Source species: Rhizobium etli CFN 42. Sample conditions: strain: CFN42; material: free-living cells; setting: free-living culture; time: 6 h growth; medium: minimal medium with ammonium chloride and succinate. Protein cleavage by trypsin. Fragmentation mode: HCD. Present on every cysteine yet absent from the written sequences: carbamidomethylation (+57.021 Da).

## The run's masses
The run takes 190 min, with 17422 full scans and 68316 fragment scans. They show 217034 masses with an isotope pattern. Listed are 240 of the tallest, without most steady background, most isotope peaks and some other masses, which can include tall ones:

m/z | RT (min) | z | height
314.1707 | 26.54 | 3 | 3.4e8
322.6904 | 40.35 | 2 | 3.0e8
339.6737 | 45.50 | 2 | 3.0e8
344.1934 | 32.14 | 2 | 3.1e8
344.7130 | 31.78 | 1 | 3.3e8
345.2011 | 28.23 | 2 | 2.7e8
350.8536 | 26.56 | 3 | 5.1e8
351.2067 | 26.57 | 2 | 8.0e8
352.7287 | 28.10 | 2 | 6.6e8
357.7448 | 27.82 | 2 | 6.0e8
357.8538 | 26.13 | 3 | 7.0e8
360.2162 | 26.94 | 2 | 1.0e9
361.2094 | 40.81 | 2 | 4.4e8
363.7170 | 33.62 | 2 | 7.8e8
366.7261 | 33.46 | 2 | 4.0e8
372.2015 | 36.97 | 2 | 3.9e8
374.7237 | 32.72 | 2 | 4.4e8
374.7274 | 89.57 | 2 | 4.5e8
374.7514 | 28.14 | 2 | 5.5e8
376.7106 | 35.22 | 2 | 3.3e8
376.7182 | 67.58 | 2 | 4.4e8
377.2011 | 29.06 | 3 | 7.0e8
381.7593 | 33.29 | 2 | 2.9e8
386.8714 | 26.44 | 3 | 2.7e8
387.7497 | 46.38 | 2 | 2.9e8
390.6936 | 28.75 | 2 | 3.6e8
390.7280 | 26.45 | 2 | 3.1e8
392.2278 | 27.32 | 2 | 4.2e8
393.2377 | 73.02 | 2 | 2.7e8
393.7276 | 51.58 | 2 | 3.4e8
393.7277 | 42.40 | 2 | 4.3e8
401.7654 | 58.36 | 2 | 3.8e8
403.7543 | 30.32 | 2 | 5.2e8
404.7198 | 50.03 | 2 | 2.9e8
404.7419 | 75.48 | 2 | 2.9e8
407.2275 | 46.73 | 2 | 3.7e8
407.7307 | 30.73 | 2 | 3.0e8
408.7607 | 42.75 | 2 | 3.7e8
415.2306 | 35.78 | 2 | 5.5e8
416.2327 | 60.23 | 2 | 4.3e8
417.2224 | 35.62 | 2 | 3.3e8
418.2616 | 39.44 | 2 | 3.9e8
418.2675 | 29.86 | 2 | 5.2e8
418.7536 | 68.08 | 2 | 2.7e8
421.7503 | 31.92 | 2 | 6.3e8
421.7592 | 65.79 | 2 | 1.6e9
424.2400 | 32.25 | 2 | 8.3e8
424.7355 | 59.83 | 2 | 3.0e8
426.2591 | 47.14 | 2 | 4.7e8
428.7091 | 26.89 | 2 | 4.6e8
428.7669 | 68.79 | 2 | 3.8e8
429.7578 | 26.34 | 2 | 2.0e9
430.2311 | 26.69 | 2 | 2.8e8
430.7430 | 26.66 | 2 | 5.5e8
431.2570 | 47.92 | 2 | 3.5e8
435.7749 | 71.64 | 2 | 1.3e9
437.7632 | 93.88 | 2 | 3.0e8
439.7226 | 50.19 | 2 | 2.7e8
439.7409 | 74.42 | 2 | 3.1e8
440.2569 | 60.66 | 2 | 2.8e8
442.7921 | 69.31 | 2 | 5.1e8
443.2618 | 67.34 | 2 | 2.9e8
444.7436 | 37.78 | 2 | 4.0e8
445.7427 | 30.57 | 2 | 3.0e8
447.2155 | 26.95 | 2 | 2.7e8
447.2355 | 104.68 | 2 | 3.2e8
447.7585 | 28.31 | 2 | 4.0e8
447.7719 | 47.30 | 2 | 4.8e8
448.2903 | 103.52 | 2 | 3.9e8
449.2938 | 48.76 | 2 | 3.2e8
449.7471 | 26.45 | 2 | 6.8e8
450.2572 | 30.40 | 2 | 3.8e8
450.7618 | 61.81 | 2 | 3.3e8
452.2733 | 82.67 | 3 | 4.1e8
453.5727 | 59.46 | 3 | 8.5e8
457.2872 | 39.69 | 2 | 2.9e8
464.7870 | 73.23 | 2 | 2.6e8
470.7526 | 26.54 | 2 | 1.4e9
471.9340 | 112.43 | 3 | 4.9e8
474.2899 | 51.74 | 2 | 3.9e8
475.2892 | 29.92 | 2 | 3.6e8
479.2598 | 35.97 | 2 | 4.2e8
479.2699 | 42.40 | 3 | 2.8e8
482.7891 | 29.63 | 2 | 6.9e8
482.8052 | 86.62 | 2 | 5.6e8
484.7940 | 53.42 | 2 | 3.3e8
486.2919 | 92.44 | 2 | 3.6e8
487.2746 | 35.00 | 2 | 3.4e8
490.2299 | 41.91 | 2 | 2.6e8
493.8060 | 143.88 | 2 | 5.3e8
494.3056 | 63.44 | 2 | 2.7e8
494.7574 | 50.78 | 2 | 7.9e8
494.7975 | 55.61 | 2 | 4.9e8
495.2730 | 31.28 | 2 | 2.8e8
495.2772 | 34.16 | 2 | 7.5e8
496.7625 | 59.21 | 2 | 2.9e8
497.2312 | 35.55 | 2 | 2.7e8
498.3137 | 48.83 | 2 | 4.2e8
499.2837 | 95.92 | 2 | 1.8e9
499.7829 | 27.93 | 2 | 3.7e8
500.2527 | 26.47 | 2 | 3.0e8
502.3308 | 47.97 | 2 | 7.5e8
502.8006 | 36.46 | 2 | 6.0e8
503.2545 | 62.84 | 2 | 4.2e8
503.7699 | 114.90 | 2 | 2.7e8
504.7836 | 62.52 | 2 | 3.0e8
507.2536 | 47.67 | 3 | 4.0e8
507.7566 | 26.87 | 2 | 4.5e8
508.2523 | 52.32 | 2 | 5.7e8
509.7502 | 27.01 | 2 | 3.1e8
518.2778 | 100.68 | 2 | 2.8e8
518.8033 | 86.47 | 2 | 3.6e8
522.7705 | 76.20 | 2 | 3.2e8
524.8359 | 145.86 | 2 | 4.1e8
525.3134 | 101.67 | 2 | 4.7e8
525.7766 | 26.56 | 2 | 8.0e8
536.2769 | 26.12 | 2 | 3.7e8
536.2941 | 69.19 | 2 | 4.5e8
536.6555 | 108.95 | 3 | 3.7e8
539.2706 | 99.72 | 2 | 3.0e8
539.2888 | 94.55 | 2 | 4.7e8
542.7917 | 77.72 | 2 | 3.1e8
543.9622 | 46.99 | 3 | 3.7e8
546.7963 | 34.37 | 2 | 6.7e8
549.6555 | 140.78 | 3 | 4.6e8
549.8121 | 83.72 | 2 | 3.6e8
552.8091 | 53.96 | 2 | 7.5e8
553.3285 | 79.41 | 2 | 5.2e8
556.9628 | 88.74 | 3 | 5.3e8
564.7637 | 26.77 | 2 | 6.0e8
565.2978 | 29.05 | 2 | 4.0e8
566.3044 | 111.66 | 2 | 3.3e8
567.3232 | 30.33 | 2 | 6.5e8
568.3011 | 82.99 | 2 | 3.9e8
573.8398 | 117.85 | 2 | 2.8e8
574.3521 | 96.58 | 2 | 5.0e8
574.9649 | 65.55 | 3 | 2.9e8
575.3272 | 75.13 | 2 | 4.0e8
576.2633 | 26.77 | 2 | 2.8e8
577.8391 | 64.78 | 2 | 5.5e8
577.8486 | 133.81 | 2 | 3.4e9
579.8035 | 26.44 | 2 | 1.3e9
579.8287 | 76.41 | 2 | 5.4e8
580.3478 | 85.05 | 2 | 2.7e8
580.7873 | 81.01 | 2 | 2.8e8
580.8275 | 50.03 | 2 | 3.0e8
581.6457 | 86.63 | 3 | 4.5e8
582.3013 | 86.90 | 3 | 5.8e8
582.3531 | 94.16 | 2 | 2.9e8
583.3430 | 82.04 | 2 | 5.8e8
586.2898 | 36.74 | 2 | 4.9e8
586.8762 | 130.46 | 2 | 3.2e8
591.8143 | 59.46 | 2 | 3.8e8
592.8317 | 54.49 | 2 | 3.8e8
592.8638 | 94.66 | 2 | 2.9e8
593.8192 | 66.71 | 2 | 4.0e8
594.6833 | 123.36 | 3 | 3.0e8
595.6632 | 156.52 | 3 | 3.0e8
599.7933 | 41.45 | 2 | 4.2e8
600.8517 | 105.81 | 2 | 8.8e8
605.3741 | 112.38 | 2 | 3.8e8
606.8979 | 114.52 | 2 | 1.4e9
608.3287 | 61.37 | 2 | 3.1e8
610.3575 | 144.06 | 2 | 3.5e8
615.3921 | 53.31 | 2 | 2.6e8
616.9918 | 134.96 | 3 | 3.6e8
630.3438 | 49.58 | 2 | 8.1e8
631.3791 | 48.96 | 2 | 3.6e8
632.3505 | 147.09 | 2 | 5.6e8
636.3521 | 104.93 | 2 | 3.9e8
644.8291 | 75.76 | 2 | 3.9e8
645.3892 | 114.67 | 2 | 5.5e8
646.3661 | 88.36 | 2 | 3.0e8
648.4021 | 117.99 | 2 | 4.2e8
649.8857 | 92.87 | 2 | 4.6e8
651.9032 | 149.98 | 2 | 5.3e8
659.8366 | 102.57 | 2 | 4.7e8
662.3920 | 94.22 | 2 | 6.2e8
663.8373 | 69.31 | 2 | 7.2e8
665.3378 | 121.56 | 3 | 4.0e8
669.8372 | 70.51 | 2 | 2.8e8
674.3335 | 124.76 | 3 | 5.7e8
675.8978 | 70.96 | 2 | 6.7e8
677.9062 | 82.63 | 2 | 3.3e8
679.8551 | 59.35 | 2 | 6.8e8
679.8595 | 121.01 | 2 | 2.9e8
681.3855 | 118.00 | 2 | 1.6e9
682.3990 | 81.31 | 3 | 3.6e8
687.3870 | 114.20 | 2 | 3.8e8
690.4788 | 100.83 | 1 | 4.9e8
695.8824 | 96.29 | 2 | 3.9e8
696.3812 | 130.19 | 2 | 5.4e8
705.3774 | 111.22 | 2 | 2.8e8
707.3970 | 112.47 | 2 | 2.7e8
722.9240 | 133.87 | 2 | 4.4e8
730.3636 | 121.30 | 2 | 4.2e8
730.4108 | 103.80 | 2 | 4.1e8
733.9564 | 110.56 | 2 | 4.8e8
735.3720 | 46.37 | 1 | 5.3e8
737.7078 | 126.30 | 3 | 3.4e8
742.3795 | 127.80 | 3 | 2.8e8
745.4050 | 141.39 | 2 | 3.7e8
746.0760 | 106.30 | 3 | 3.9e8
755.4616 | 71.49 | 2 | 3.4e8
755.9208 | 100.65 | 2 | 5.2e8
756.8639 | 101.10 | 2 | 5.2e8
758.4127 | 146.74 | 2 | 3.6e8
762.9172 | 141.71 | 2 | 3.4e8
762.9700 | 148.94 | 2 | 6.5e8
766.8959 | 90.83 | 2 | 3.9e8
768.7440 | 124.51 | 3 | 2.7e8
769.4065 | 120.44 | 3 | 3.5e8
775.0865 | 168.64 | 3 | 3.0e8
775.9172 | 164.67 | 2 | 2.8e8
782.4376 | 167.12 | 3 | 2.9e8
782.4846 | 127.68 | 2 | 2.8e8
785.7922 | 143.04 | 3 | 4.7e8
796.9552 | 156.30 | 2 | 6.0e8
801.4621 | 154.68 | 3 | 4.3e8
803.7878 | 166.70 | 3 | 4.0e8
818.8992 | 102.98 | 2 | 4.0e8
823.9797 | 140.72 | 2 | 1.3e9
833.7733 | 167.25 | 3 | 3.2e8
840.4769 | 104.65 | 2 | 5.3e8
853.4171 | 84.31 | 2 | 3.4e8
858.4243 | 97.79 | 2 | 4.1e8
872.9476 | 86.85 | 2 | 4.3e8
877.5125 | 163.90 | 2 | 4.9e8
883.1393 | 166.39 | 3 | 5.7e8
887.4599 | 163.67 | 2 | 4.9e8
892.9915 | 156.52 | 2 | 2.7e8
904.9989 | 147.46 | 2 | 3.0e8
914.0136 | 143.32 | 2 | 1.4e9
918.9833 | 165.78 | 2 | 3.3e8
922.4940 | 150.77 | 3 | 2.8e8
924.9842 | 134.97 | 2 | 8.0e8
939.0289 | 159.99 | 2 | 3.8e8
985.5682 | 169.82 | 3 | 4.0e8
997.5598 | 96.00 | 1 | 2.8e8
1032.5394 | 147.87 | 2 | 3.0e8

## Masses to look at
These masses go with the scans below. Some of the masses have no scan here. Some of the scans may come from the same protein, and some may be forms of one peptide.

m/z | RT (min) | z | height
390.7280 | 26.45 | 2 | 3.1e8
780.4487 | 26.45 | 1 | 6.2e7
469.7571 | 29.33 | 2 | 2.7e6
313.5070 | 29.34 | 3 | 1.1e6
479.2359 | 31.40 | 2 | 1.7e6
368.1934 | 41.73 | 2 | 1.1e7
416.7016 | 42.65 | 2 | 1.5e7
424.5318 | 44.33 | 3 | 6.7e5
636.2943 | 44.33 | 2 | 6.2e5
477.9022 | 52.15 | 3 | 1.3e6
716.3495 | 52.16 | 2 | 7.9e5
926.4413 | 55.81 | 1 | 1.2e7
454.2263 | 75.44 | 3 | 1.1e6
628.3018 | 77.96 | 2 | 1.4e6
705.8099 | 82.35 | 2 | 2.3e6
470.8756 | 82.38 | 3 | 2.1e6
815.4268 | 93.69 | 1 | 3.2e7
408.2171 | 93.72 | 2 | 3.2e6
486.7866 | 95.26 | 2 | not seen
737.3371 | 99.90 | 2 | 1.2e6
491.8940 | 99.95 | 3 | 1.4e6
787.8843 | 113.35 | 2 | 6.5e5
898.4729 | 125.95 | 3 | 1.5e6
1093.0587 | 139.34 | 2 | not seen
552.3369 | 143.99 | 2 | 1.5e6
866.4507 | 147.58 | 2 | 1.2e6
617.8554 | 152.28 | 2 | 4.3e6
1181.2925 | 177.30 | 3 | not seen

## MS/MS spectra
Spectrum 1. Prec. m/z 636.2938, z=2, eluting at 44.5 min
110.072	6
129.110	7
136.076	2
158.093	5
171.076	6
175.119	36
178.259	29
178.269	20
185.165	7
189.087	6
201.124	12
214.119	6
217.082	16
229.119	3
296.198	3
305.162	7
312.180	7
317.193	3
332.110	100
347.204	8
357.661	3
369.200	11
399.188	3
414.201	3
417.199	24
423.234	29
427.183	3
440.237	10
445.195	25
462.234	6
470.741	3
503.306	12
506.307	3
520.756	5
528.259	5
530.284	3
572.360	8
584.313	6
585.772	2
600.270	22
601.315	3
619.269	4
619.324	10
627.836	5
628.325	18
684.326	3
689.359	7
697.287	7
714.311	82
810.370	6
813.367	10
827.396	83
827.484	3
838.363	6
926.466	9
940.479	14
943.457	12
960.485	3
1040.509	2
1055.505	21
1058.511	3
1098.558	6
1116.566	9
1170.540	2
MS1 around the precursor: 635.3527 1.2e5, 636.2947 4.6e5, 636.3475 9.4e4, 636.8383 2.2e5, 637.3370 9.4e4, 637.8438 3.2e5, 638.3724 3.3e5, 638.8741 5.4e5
Fragment ions: 175.119 (y1 +R); 312.180 (y2 +H); 369.200 (y3 +G); 440.237 (y4 +A); 600.270 (y5 +C); 714.311 (y6 +N); 357.661 (y6^2+); 827.396 (y7 +I); 414.201 (y7^2+); 940.479 (y8 +I); 470.741 (y8^2+); 1055.505 (y9 +D); 528.259 (y9^2+); 1170.540 (y10 +D); 585.772 (y10^2+); 217.082 (b2 +TD); 332.110 (b3 +D); 445.195 (b4 +I); 158.093 (y1-NH3); 697.287 (y6-NH3); 810.370 (y7-NH3); 462.234 (y8-NH3^2+); 427.183 (b4-H2O); 189.087 (a2); 417.199 (a4); 201.124 (internal DI-CO); 229.119 (internal DI); 110.072 (Imm-H)
Shortlist: {"TDDIINCAGHR": 0.99}
Source protein: Probable propionate-CoA ligase protein (RHE_CH04114, Q2K2S9)

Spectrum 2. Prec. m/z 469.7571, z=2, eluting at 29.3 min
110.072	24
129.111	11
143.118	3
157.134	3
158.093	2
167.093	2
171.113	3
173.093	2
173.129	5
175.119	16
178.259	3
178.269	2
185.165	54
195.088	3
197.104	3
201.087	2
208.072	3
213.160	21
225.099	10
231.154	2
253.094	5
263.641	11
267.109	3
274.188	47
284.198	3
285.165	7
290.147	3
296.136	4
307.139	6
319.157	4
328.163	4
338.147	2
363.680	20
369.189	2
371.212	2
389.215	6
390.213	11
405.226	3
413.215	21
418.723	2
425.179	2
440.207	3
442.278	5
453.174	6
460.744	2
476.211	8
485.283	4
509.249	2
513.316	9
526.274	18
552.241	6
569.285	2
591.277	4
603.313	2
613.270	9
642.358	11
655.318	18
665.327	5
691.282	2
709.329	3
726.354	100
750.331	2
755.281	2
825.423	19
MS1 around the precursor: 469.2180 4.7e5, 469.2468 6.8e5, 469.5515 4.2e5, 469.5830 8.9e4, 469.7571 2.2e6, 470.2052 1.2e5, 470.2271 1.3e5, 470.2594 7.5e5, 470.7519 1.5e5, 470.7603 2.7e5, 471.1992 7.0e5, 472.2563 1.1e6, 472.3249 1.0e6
Fragment ions: 175.119 (y1 +R); 274.188 (y2 +V); 389.215 (y3 +D); 526.274 (y4 +H); 263.641 (y4^2+); 655.318 (y5 +E); 328.163 (y5^2+); 726.354 (y6 +A); 363.680 (y6^2+); 825.423 (y7 +V); 413.215 (y7^2+); 213.160 (b2 +IV); 284.198 (b3 +A); 665.327 (b6 +EHD); 158.093 (y1-NH3); 509.249 (y4-NH3); 319.157 (y5-H2O^2+); 709.329 (y6-NH3); 185.165 (a2); 143.118 (internal VA-CO); 171.113 (internal VA); 173.093 (internal AE-CO); 201.087 (internal AE); 225.099 (internal HD-CO); 253.094 (internal HD); 267.109 (internal EH); 338.147 (internal AEH); 453.174 (internal AEHD); 110.072 (Imm-H)
Shortlist: {"IVAEHDVR": 0.99}
Source protein: Probable propionate-CoA ligase protein (RHE_CH04114, Q2K2S9)

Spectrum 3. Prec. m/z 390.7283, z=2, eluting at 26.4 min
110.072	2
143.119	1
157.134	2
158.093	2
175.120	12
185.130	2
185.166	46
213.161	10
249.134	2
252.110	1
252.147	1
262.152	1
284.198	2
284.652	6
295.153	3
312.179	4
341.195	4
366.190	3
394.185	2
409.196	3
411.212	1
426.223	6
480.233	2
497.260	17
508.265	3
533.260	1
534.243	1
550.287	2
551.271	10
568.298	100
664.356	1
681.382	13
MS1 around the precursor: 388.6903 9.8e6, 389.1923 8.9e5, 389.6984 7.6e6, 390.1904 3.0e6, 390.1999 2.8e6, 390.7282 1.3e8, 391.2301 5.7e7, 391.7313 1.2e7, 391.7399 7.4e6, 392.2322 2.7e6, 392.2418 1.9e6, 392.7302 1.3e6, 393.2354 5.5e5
Fragment ions: 175.120 (y1 +R); 312.179 (y2 +H); 426.223 (y3 +N); 497.260 (y4 +A); 249.134 (y4^2+); 568.298 (y5 +A); 284.652 (y5^2+); 681.382 (y6 +I); 341.195 (y6^2+); 213.161 (b2 +VI); 284.198 (b3 +A); 158.093 (y1-NH3); 295.153 (y2-NH3); 409.196 (y3-NH3); 480.233 (y4-NH3); 551.271 (y5-NH3); 664.356 (y6-NH3); 185.166 (a2); 157.134 (internal IA-CO); 185.130 (internal IA); 252.110 (internal NH); 394.185 (internal AANH); 110.072 (Imm-H)
Shortlist: {"VIAANHR": 0.99}
Source protein: ATP synthase subunit delta (atpH, Q2K3G7)

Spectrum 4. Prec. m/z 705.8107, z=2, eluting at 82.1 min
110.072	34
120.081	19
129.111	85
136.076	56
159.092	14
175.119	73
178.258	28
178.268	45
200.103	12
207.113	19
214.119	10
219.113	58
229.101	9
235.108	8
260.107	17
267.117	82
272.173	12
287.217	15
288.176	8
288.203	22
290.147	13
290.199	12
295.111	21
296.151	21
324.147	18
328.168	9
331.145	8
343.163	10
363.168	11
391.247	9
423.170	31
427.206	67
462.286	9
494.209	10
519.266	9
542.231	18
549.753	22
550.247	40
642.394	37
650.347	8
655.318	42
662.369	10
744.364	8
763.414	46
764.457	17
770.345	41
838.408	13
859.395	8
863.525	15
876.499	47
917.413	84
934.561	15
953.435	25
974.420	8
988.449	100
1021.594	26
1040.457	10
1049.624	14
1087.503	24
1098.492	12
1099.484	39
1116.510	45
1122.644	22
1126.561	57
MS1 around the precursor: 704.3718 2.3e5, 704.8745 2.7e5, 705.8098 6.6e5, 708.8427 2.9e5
Fragment ions: 175.119 (y1 +R); 290.147 (y2 +D); 427.206 (y3 +H); 542.231 (y4 +D); 655.318 (y5 +I); 770.345 (y6 +D); 917.413 (y7 +F); 988.449 (y8 +A); 1116.510 (y9 +Q); 295.111 (b2 +YM); 423.170 (b3 +Q); 494.209 (b4 +A); 1098.492 (y9-H2O); 1099.484 (y9-NH3); 549.753 (y9-H2O^2+); 550.247 (y9-NH3^2+); 267.117 (a2); 200.103 (internal QA); 219.113 (internal AF); 260.107 (internal MQ); 331.145 (internal MQA); 110.072 (Imm-H); 120.081 (Imm-F); 136.076 (Imm-Y)
Shortlist: {"YMQAFDIDHDR": 0.99}
Source protein: Acyl-CoA thiolase protein (fadA, Q2KCR0)

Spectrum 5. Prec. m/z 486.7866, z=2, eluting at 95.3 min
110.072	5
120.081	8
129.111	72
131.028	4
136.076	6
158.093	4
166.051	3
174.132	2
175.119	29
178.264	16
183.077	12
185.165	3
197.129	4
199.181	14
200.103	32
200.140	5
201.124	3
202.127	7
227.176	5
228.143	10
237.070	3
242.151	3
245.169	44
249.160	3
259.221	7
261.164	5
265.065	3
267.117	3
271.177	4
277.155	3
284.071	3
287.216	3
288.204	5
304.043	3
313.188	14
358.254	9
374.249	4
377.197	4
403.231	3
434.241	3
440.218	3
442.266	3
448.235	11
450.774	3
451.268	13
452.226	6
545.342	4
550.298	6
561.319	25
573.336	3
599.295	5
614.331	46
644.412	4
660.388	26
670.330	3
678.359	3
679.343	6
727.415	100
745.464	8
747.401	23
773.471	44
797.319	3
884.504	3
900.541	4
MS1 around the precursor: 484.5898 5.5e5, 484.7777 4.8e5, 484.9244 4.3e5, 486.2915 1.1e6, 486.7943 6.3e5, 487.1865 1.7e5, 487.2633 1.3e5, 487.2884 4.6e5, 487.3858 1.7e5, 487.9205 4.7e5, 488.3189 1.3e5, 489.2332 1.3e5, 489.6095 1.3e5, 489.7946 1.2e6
Fragment ions: 175.119 (y1 +R); 377.197 (y3 +AM); 448.235 (y4 +A); 561.319 (y5 +L); 660.388 (y6 +V); 773.471 (y7 +L); 451.268 (y8^2+ +Q); 200.103 (b2 +AQ); 313.188 (b3 +L); 158.093 (y1-NH3); 884.504 (y8-NH3); 183.077 (b2-NH3)
Shortlist: {"AQLVLAAMR": 0.99}
Source protein: Probable penicillin binding protein (RHE_CH00146, Q2KDW5)

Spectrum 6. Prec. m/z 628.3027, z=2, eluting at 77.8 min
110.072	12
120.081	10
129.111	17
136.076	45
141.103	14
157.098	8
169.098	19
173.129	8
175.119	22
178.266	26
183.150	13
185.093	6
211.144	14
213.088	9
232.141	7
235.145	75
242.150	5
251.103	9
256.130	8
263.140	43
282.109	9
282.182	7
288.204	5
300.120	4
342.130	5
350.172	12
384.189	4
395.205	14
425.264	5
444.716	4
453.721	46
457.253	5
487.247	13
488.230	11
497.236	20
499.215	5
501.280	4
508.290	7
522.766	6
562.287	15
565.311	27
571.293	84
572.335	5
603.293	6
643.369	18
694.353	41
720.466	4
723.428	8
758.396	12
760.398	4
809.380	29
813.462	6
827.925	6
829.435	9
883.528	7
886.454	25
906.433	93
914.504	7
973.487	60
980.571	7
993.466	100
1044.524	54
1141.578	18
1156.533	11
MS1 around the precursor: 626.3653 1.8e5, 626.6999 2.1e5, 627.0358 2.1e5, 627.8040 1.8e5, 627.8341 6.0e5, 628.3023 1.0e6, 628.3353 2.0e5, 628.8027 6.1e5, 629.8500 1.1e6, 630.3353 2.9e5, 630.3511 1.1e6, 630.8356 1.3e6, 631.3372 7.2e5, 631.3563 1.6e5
Fragment ions: 175.119 (y1 +R); 232.141 (y2 +G); 395.205 (y3 +Y); 508.290 (y4 +I); 565.311 (y5 +G); 694.353 (y6 +E); 809.380 (y7 +D); 906.433 (y8 +P); 453.721 (y8^2+); 993.466 (y9 +S); 497.236 (y9^2+); 1156.533 (y10 +Y); 263.140 (b2 +VY); 350.172 (b3 +S); 444.716 (y8-H2O^2+); 488.230 (y9-H2O^2+); 235.145 (a2); 157.098 (internal SP-CO); 185.093 (internal SP); 213.088 (internal PD); 251.103 (internal YS); 282.109 (internal SPD-H2O); 300.120 (internal SPD); 342.130 (internal PDE); 136.076 (Imm-Y)
Shortlist: {"VYSPDEGIYGR": 0.99}
Source protein: Probable propionate-CoA ligase protein (RHE_CH04114, Q2K2S9)

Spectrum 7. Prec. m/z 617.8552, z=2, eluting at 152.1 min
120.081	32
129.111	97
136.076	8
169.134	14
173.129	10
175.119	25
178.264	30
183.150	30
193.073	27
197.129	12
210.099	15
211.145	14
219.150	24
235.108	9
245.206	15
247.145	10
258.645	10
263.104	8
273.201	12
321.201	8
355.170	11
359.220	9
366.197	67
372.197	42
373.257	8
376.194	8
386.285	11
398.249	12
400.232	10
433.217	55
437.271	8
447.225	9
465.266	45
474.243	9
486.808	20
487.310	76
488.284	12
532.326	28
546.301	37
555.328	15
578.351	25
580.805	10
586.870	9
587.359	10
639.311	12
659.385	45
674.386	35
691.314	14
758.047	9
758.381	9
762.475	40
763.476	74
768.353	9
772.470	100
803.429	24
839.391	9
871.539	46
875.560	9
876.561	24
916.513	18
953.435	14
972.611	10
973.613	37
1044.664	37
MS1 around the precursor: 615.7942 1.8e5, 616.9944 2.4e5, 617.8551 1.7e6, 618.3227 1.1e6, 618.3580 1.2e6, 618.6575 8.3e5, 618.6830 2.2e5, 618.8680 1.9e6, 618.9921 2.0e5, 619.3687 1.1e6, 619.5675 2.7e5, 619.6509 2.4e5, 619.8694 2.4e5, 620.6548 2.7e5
Fragment ions: nothing assigned
Shortlist: unknown

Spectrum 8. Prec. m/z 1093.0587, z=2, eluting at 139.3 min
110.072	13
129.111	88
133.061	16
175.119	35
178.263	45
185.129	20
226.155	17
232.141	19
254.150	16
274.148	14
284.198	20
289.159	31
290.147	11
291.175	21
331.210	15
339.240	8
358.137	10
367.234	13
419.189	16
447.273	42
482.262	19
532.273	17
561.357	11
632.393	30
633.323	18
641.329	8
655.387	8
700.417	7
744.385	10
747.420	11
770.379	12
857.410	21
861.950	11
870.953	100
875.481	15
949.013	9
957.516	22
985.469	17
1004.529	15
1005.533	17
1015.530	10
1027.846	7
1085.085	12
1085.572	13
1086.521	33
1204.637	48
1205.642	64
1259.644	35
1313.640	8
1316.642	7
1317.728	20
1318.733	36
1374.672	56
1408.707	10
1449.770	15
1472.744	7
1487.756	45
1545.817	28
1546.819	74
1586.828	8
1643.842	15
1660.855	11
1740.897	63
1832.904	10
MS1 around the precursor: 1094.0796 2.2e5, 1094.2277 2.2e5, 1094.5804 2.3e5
Fragment ions: 175.119 (y1 +R); 290.147 (y2 +D); 419.189 (y3 +E); 532.273 (y4 +L); 633.323 (y5 +T); 770.379 (y6 +H); 857.410 (y7 +S); 985.469 (y8 +Q); 1086.521 (y9 +T); 110.072 (Imm-H)
Shortlist: {"MIDKPGVIDKTQSHTLEDR picked at isotope +2": 0.90}
Source protein: histidine kinase (actS, Q2KE47)

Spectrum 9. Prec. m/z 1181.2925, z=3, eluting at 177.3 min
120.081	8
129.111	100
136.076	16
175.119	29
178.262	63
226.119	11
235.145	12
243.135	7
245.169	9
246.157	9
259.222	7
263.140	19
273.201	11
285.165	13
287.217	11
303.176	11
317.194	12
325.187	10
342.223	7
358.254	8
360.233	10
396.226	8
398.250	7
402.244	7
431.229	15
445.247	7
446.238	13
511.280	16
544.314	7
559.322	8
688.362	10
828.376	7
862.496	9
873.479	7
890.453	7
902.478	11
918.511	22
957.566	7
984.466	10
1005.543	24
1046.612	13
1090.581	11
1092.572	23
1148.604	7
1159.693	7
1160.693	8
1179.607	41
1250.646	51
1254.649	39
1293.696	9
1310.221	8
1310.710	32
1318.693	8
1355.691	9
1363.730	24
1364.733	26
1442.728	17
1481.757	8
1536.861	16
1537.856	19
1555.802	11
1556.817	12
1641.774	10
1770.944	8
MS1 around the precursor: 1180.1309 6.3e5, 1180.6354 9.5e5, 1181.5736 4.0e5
Fragment ions: nothing assigned
Shortlist: unidentified

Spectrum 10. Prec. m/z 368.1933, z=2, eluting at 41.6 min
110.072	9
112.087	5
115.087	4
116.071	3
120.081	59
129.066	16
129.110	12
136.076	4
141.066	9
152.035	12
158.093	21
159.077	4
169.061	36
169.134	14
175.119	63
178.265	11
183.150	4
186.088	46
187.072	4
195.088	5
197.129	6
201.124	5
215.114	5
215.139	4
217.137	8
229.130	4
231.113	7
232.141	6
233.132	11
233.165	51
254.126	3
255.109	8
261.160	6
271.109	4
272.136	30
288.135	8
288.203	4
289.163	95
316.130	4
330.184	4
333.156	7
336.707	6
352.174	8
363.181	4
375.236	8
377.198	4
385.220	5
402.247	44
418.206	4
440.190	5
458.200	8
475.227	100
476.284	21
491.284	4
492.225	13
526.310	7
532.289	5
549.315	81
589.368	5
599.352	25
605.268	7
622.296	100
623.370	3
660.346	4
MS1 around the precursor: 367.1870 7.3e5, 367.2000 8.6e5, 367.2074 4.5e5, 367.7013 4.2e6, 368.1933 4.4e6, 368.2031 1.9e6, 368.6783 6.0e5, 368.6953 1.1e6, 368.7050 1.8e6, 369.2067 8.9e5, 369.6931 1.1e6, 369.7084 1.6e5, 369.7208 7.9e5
Fragment ions: 175.119 (y1 +R); 232.141 (y2 +G); 289.163 (y3 +G); 418.206 (y4 +E); 158.093 (y1-NH3); 215.114 (y2-NH3); 272.136 (y3-NH3); 229.130 (b2-H2O); 112.087 (Imm-R-NH3); 120.081 (Imm-F)
Shortlist: {"FVAEGGR": 0.50}
Source protein: L-threonate dehydrogenase (RHE_PF00345, Q2JYV1), if the peptide is right

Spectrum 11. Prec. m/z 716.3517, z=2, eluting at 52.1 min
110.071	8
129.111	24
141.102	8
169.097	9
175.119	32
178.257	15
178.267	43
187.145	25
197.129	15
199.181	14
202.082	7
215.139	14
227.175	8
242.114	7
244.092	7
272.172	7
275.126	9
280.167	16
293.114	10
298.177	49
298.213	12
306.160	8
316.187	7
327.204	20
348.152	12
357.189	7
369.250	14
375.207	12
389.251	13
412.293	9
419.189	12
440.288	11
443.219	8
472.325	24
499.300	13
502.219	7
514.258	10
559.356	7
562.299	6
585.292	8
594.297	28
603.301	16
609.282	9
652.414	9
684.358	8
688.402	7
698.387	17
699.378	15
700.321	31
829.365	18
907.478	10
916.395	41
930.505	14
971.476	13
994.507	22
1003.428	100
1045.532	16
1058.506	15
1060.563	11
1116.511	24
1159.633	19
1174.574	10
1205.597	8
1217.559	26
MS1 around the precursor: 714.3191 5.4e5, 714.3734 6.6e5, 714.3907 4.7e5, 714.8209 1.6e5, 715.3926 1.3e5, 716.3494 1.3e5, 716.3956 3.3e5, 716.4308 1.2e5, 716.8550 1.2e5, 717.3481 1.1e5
Fragment ions: 175.119 (y1 +R); 306.160 (y2 +M); 443.219 (y3 +H); 514.258 (y4 +A); 700.321 (y6 +GE); 829.365 (y7 +E); 916.395 (y8 +S); 1003.428 (y9 +S); 502.219 (y9^2+); 1116.511 (y10 +L); 1217.559 (y11 +T); 609.282 (y11^2+); 215.139 (b2 +LT); 316.187 (b3 +T); 197.129 (b2-H2O); 298.177 (b3-H2O); 971.476 (b10-H2O); 187.145 (a2); 110.071 (Imm-H)
Shortlist: {"LTTLSSEGEAHMR": 0.99}
Source protein: histidine kinase (actS, Q2KE47)

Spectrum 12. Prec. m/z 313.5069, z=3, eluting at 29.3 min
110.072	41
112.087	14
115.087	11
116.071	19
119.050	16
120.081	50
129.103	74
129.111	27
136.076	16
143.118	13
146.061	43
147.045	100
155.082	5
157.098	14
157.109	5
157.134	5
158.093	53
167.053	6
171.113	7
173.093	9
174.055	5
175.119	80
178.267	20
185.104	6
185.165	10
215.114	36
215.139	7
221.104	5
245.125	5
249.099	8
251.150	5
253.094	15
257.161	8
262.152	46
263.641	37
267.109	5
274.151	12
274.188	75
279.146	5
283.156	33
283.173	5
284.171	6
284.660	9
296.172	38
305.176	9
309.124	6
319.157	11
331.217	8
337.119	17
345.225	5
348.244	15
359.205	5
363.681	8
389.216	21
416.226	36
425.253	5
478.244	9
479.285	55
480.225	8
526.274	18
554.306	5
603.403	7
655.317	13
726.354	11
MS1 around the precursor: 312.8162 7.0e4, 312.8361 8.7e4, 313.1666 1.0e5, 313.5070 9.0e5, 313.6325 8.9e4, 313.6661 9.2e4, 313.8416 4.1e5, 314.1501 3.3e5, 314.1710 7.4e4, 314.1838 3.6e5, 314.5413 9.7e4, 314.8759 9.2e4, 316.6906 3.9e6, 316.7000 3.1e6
Same neutral mass as scan 2, in a different charge state and at about the same time. Recurring here: scan 2's y1, y2, y3, y4, y4^2+, y5, y6 and y6^2+.
Fragment ions: 175.119 (y1 +R); 274.188 (y2 +V); 389.216 (y3 +D); 526.274 (y4 +H); 263.641 (y4^2+); 655.317 (y5 +E); 726.354 (y6 +A); 363.681 (y6^2+); 157.109 (y1-H2O); 158.093 (y1-NH3); 257.161 (y2-NH3); 319.157 (y5-H2O^2+); 185.165 (a2); 110.072 (Imm-H); 112.087 (Imm-R-NH3)
Shortlist: {"IVAEHDVR": 0.99}
Source protein: Probable propionate-CoA ligase protein (RHE_CH04114, Q2K2S9)

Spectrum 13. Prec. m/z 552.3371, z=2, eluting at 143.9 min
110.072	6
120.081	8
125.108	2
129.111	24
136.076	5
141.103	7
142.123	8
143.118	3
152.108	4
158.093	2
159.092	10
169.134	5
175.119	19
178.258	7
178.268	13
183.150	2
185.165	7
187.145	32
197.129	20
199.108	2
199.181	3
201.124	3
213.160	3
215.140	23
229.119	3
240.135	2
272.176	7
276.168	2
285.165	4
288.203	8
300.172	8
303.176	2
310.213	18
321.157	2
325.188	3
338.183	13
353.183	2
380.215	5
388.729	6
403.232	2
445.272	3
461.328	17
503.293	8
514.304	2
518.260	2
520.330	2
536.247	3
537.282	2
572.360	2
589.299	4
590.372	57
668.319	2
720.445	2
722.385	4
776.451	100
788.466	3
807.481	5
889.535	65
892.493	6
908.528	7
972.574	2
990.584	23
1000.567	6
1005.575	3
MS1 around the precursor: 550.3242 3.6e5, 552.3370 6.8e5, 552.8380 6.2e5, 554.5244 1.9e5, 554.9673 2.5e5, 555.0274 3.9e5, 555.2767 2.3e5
Fragment ions: nothing assigned
Shortlist: not identified

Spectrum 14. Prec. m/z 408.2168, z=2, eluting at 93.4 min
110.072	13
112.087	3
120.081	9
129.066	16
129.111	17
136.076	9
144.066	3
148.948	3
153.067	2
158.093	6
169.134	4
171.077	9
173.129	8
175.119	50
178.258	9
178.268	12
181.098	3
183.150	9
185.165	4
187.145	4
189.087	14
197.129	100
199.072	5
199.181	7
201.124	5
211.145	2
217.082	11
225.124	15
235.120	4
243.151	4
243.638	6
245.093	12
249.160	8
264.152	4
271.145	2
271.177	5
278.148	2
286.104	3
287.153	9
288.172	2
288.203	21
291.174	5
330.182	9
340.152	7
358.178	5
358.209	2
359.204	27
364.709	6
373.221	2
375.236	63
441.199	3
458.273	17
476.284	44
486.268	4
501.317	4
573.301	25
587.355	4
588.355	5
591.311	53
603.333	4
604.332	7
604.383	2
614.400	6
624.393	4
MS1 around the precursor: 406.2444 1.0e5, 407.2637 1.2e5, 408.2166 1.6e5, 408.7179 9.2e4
Fragment ions: 175.119 (y1 +R); 288.203 (y2 +L); 375.236 (y3 +S); 476.284 (y4 +T); 591.311 (y5 +D); 225.124 (b2 +[Gln->pyro-Glu]-QI); 340.152 (b3 +D); 441.199 (b4 +T); 158.093 (y1-NH3); 271.177 (y2-NH3); 358.209 (y3-NH3); 458.273 (y4-H2O); 573.301 (y5-H2O); 287.153 (y5-H2O^2+); 197.129 (a2); 171.077 (internal TS-H2O); 173.129 (internal SL-CO); 189.087 (internal TS); 199.072 (internal DT-H2O); 201.124 (internal SL); 217.082 (internal DT); 112.087 (Imm-R-NH3)
Shortlist: {"[Gln->pyro-Glu]-QIDTSLR": 0.99}
Source protein: ATP synthase subunit delta (atpH, Q2K3G7)

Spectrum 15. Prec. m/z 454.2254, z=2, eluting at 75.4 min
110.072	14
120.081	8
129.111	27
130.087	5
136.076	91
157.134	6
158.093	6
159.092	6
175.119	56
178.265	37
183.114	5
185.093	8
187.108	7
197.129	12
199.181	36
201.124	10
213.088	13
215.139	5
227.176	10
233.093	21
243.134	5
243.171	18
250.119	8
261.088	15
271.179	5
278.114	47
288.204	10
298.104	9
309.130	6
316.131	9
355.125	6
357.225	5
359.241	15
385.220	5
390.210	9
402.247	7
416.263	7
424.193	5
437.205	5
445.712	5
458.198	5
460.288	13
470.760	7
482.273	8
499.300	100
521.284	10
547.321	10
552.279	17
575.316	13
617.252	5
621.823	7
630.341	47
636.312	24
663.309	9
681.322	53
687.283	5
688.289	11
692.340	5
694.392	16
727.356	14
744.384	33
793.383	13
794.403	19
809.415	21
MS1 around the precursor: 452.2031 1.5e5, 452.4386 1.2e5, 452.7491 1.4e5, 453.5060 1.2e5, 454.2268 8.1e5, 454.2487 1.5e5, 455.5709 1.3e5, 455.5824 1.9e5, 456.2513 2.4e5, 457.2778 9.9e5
Fragment ions: 175.119 (y1 +R); 288.204 (y2 +L); 402.247 (y3 +N); 499.300 (y4 +P); 630.341 (y5 +M); 744.384 (y6 +N); 278.114 (b2 +YN); 158.093 (y1-NH3); 271.179 (y2-NH3); 385.220 (y3-NH3); 482.273 (y4-NH3); 727.356 (y6-NH3); 261.088 (b2-NH3); 250.119 (a2); 445.712 (p-NH3^2+); 136.076 (Imm-Y)
Shortlist: {"YNMPNLR": 0.99}
Source protein: Probable propionate-CoA ligase protein (RHE_CH04114, Q2K2S9)

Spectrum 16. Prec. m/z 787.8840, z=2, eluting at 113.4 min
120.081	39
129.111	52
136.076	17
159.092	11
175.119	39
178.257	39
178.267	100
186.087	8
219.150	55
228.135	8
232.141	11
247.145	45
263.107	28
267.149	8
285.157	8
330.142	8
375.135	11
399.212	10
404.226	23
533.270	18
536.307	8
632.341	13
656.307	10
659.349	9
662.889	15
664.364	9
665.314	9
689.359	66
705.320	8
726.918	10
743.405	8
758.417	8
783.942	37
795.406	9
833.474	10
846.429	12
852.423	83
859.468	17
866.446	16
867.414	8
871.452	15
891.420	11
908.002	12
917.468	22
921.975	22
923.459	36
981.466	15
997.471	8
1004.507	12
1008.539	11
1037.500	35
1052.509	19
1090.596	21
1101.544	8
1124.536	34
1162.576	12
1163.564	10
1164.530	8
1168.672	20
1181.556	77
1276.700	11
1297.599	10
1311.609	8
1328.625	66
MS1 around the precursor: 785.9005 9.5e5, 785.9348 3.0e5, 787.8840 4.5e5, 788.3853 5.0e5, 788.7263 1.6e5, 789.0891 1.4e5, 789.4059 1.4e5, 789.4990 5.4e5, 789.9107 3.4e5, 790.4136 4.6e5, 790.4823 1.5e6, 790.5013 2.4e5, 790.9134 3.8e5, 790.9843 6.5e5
Fragment ions: 175.119 (y1 +R); 404.226 (y4 +AAS); 533.270 (y5 +E); 632.341 (y6 +V); 689.359 (y7 +G); 852.423 (y8 +Y); 923.459 (y9 +A); 1037.500 (y10 +N); 1124.536 (y11 +S); 1181.556 (y12 +G); 1328.625 (y13 +F); 247.145 (b2 +VF); 1164.530 (y12-NH3); 1311.609 (y13-NH3); 656.307 (y13-NH3^2+); 219.150 (a2); 186.087 (internal NA); 330.142 (internal GSNA); 120.081 (Imm-F); 136.076 (Imm-Y)
Shortlist: {"VFFGSNAYGVEAASR": 0.99}
Source protein: Probable penicillin binding protein (RHE_CH00146, Q2KDW5)

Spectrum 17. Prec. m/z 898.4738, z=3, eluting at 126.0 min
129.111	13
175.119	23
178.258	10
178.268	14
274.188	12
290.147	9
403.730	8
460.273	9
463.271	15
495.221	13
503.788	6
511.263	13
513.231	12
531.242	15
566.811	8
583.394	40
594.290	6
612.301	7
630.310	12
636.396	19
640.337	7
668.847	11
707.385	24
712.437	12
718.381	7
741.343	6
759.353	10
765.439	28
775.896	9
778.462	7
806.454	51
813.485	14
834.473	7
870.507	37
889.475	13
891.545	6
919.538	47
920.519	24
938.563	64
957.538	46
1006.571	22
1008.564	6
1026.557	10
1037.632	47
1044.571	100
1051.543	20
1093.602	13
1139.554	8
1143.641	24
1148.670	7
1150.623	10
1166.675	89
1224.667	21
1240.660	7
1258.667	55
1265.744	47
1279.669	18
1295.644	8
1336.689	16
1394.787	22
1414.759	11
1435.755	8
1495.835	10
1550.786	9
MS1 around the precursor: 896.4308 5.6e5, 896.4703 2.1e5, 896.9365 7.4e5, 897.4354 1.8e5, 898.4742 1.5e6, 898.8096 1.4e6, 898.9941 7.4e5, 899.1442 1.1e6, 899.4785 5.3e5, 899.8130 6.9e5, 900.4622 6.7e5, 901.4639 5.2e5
Fragment ions: 175.119 (y1 +R); 274.188 (y2 +V); 583.394 (y5 +PLV); 712.437 (y6 +E); 813.485 (y7 +T); 870.507 (y8 +G); 957.538 (y9 +S); 1044.571 (y10 +S); 1143.641 (y11 +V); 1258.667 (y12 +D); 1414.759 (y14 +GV); 511.263 (b5); 707.385 (b7 +PV); 806.454 (b8 +V); 403.730 (b8^2+); 919.538 (b9 +L); 460.273 (b9^2+); 1006.571 (b10 +S); 503.788 (b10^2+); 1093.602 (b11 +S); 1150.623 (b12 +G); 1279.669 (b13 +E); 640.337 (b13^2+); 1336.689 (b14 +G); 668.847 (b14^2+); 1435.755 (b15 +V); 718.381 (b15^2+); 1550.786 (b16 +D); 775.896 (b16^2+); 1026.557 (y10-H2O); 1240.660 (y12-H2O); 566.811 (b12-H2O^2+); 778.462 (a8); 891.545 (a9)
Shortlist: {"RPAGEPVVLSSGEGVDVSSGTEPLVVR": 0.99}
Source protein: Hypothetical conserved protein (RHE_CH02181, Q2K873)

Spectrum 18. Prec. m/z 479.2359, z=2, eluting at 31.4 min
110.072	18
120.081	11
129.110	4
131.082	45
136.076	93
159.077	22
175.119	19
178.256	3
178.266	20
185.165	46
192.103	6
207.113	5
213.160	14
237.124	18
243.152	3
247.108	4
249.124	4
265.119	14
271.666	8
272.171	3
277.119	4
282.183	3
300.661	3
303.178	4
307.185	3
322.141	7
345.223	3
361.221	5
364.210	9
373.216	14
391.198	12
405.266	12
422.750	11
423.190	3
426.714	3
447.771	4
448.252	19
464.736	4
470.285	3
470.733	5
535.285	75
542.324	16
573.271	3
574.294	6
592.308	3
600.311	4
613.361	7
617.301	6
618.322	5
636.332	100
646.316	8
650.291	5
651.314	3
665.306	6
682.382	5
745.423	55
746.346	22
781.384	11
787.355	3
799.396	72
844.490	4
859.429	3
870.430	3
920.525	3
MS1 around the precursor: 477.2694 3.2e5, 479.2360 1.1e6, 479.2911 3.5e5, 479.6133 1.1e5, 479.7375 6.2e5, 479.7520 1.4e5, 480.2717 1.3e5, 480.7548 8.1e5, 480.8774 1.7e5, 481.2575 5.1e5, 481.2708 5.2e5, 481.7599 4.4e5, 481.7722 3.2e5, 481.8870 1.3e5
Fragment ions: 175.119 (y1 +R); 361.221 (y3 +SV); 448.252 (y4 +S); 535.285 (y5 +S); 636.332 (y6 +T); 799.396 (y7 +Y); 870.430 (y8 +A); 159.077 (b2 +SA); 322.141 (b3 +Y); 423.190 (b4 +T); 618.322 (y6-H2O); 781.384 (y7-H2O); 391.198 (y7-H2O^2+); 426.714 (y8-H2O^2+); 131.082 (a2); 237.124 (internal YT-CO); 247.108 (internal YT-H2O); 265.119 (internal YT); 136.076 (Imm-Y)
Shortlist: {"SAYTSSSVR": 0.99}
Source protein: Hypothetical conserved protein (RHE_PD00017, Q8KKU5)

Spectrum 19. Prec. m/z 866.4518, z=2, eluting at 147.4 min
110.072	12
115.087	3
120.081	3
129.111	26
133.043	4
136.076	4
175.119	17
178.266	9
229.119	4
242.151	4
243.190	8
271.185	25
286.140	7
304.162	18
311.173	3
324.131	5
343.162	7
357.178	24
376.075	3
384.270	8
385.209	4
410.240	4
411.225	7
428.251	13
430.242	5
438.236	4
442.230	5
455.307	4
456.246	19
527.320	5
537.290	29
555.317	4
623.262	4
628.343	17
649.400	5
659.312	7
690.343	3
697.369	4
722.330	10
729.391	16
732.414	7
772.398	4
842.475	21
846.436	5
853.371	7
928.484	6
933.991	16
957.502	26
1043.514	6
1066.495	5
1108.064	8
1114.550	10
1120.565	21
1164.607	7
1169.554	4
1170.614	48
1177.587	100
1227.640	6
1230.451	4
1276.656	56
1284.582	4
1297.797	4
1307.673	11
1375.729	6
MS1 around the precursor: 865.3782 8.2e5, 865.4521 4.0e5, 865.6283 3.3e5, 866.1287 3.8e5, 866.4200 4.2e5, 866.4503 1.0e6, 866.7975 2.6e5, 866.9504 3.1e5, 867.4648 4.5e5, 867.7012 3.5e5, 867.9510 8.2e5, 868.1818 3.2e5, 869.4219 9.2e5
Fragment ions: 175.119 (y1 +R); 628.343 (y6); 729.391 (y7 +T); 842.475 (y8 +I); 957.502 (y9 +D); 1120.565 (y10 +Y); 1177.587 (y11 +G); 1276.656 (y12 +V); 1375.729 (y13 +V); 242.151 (b3 +AGL); 357.178 (b4 +D); 456.246 (b5 +V); 555.317 (b6 +V); 438.236 (b5-H2O); 428.251 (a5); 527.320 (a6); 229.119 (internal LD); 286.140 (internal GLD); 385.209 (internal GLDV); 136.076 (Imm-Y)
Shortlist: {"AGLDVVGYDITPAAVDR": 0.99}
Source protein: L-threonate dehydrogenase (RHE_PF00345, Q2JYV1)

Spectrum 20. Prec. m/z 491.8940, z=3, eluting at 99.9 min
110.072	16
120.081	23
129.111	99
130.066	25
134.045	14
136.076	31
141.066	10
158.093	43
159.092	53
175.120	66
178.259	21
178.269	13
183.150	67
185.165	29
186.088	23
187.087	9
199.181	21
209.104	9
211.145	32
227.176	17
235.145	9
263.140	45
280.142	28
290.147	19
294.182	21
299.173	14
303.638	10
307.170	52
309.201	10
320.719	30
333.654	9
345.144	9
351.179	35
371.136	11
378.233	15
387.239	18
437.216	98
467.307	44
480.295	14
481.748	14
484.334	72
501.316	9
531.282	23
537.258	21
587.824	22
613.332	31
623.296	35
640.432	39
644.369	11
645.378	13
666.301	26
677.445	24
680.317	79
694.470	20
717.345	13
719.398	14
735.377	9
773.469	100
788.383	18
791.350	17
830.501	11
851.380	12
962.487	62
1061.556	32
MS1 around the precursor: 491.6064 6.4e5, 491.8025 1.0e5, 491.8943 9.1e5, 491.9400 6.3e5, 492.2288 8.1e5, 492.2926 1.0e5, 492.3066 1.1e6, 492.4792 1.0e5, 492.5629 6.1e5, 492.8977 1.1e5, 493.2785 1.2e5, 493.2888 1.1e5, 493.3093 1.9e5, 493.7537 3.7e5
Fragment ions: 175.120 (y1 +R); 290.147 (y2 +D); 437.216 (y3 +F); 623.296 (y4 +W); 680.317 (y5 +G); 280.142 (b3 +AAH); 351.179 (b4 +A); 537.258 (b5 +W); 666.301 (b6 +E); 333.654 (b6^2+); 851.380 (b8 +QG); 158.093 (y1-NH3); 303.638 (y4-NH3^2+); 791.350 (y6-NH3); 110.072 (Imm-H); 120.081 (Imm-F); 159.092 (Imm-W)
Shortlist: {"AAHAWEQGWFDR": 0.99}
Source protein: Acyl-CoA thiolase protein (fadA, Q2KCR0)

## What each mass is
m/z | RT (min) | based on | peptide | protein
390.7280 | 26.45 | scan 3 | VIAANHR | atpH
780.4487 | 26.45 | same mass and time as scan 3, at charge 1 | VIAANHR | atpH
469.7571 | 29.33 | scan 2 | IVAEHDVR | Probable propionate-CoA ligase protein (Q2K2S9)
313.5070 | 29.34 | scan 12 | IVAEHDVR | Probable propionate-CoA ligase protein (Q2K2S9)
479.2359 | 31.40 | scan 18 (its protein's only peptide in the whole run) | SAYTSSSVR | Hypothetical conserved protein (Q8KKU5) (rests on one peptide)
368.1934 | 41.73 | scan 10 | FVAEGGR (only a guess) | L-threonate dehydrogenase (Q2JYV1), if the peptide is right
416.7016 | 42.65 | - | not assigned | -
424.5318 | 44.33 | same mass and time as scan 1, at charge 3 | TDDIINCAGHR | Probable propionate-CoA ligase protein (Q2K2S9)
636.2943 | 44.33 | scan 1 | TDDIINCAGHR | Probable propionate-CoA ligase protein (Q2K2S9)
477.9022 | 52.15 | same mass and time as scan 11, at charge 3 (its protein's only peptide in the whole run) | LTTLSSEGEAHMR | actS (rests on one peptide)
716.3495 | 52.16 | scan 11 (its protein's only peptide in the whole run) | LTTLSSEGEAHMR | actS (rests on one peptide)
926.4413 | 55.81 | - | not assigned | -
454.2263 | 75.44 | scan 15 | YNMPNLR | Probable propionate-CoA ligase protein (Q2K2S9)
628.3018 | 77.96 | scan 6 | VYSPDEGIYGR | Probable propionate-CoA ligase protein (Q2K2S9)
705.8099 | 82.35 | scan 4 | YMQAFDIDHDR | fadA
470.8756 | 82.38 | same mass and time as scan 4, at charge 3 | YMQAFDIDHDR | fadA
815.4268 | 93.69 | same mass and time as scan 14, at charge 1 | [Gln->pyro-Glu]-QIDTSLR | atpH
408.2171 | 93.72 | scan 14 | [Gln->pyro-Glu]-QIDTSLR | atpH
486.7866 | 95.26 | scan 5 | AQLVLAAMR | Probable penicillin binding protein (Q2KDW5)
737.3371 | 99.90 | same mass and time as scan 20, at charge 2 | AAHAWEQGWFDR | fadA
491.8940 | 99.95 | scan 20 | AAHAWEQGWFDR | fadA
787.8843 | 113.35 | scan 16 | VFFGSNAYGVEAASR | Probable penicillin binding protein (Q2KDW5)
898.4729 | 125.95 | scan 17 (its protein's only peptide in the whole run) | RPAGEPVVLSSGEGVDVSSGTEPLVVR | Hypothetical conserved protein (Q2K873) (rests on one peptide)
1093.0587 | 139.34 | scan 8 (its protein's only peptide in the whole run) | MIDKPGVIDKTQSHTLEDR picked at isotope +2 | actS (rests on one peptide)
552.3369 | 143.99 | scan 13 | not assigned | -
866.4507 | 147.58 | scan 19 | AGLDVVGYDITPAAVDR | L-threonate dehydrogenase (Q2JYV1)
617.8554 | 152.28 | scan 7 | not assigned | -
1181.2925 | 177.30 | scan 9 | not assigned | -

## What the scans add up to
- Scans 1, 2, 6, 12 and 15: 4 peptides of Probable propionate-CoA ligase protein (RHE_CH04114, Q2K2S9). These scans cover residues 36-46, 325-332, 357-363 and 498-508 of its 636 residues.
- Scans 3 and 14: 2 peptides of ATP synthase subunit delta (atpH, Q2K3G7). These scans cover residues 107-113 and 168-174 of its 188 residues.
- Scans 4 and 20: 2 peptides of Acyl-CoA thiolase protein (fadA, Q2KCR0). These scans cover residues 177-188 and 336-346 of its 402 residues.
- Scans 5 and 16: 2 peptides of Probable penicillin binding protein (RHE_CH00146, Q2KDW5). These scans cover residues 236-250 and 291-299 of its 776 residues.
- Scans 8 and 11: 2 peptides of histidine kinase (actS, Q2KE47). These scans cover residues 1-19 and 275-287 of its 442 residues.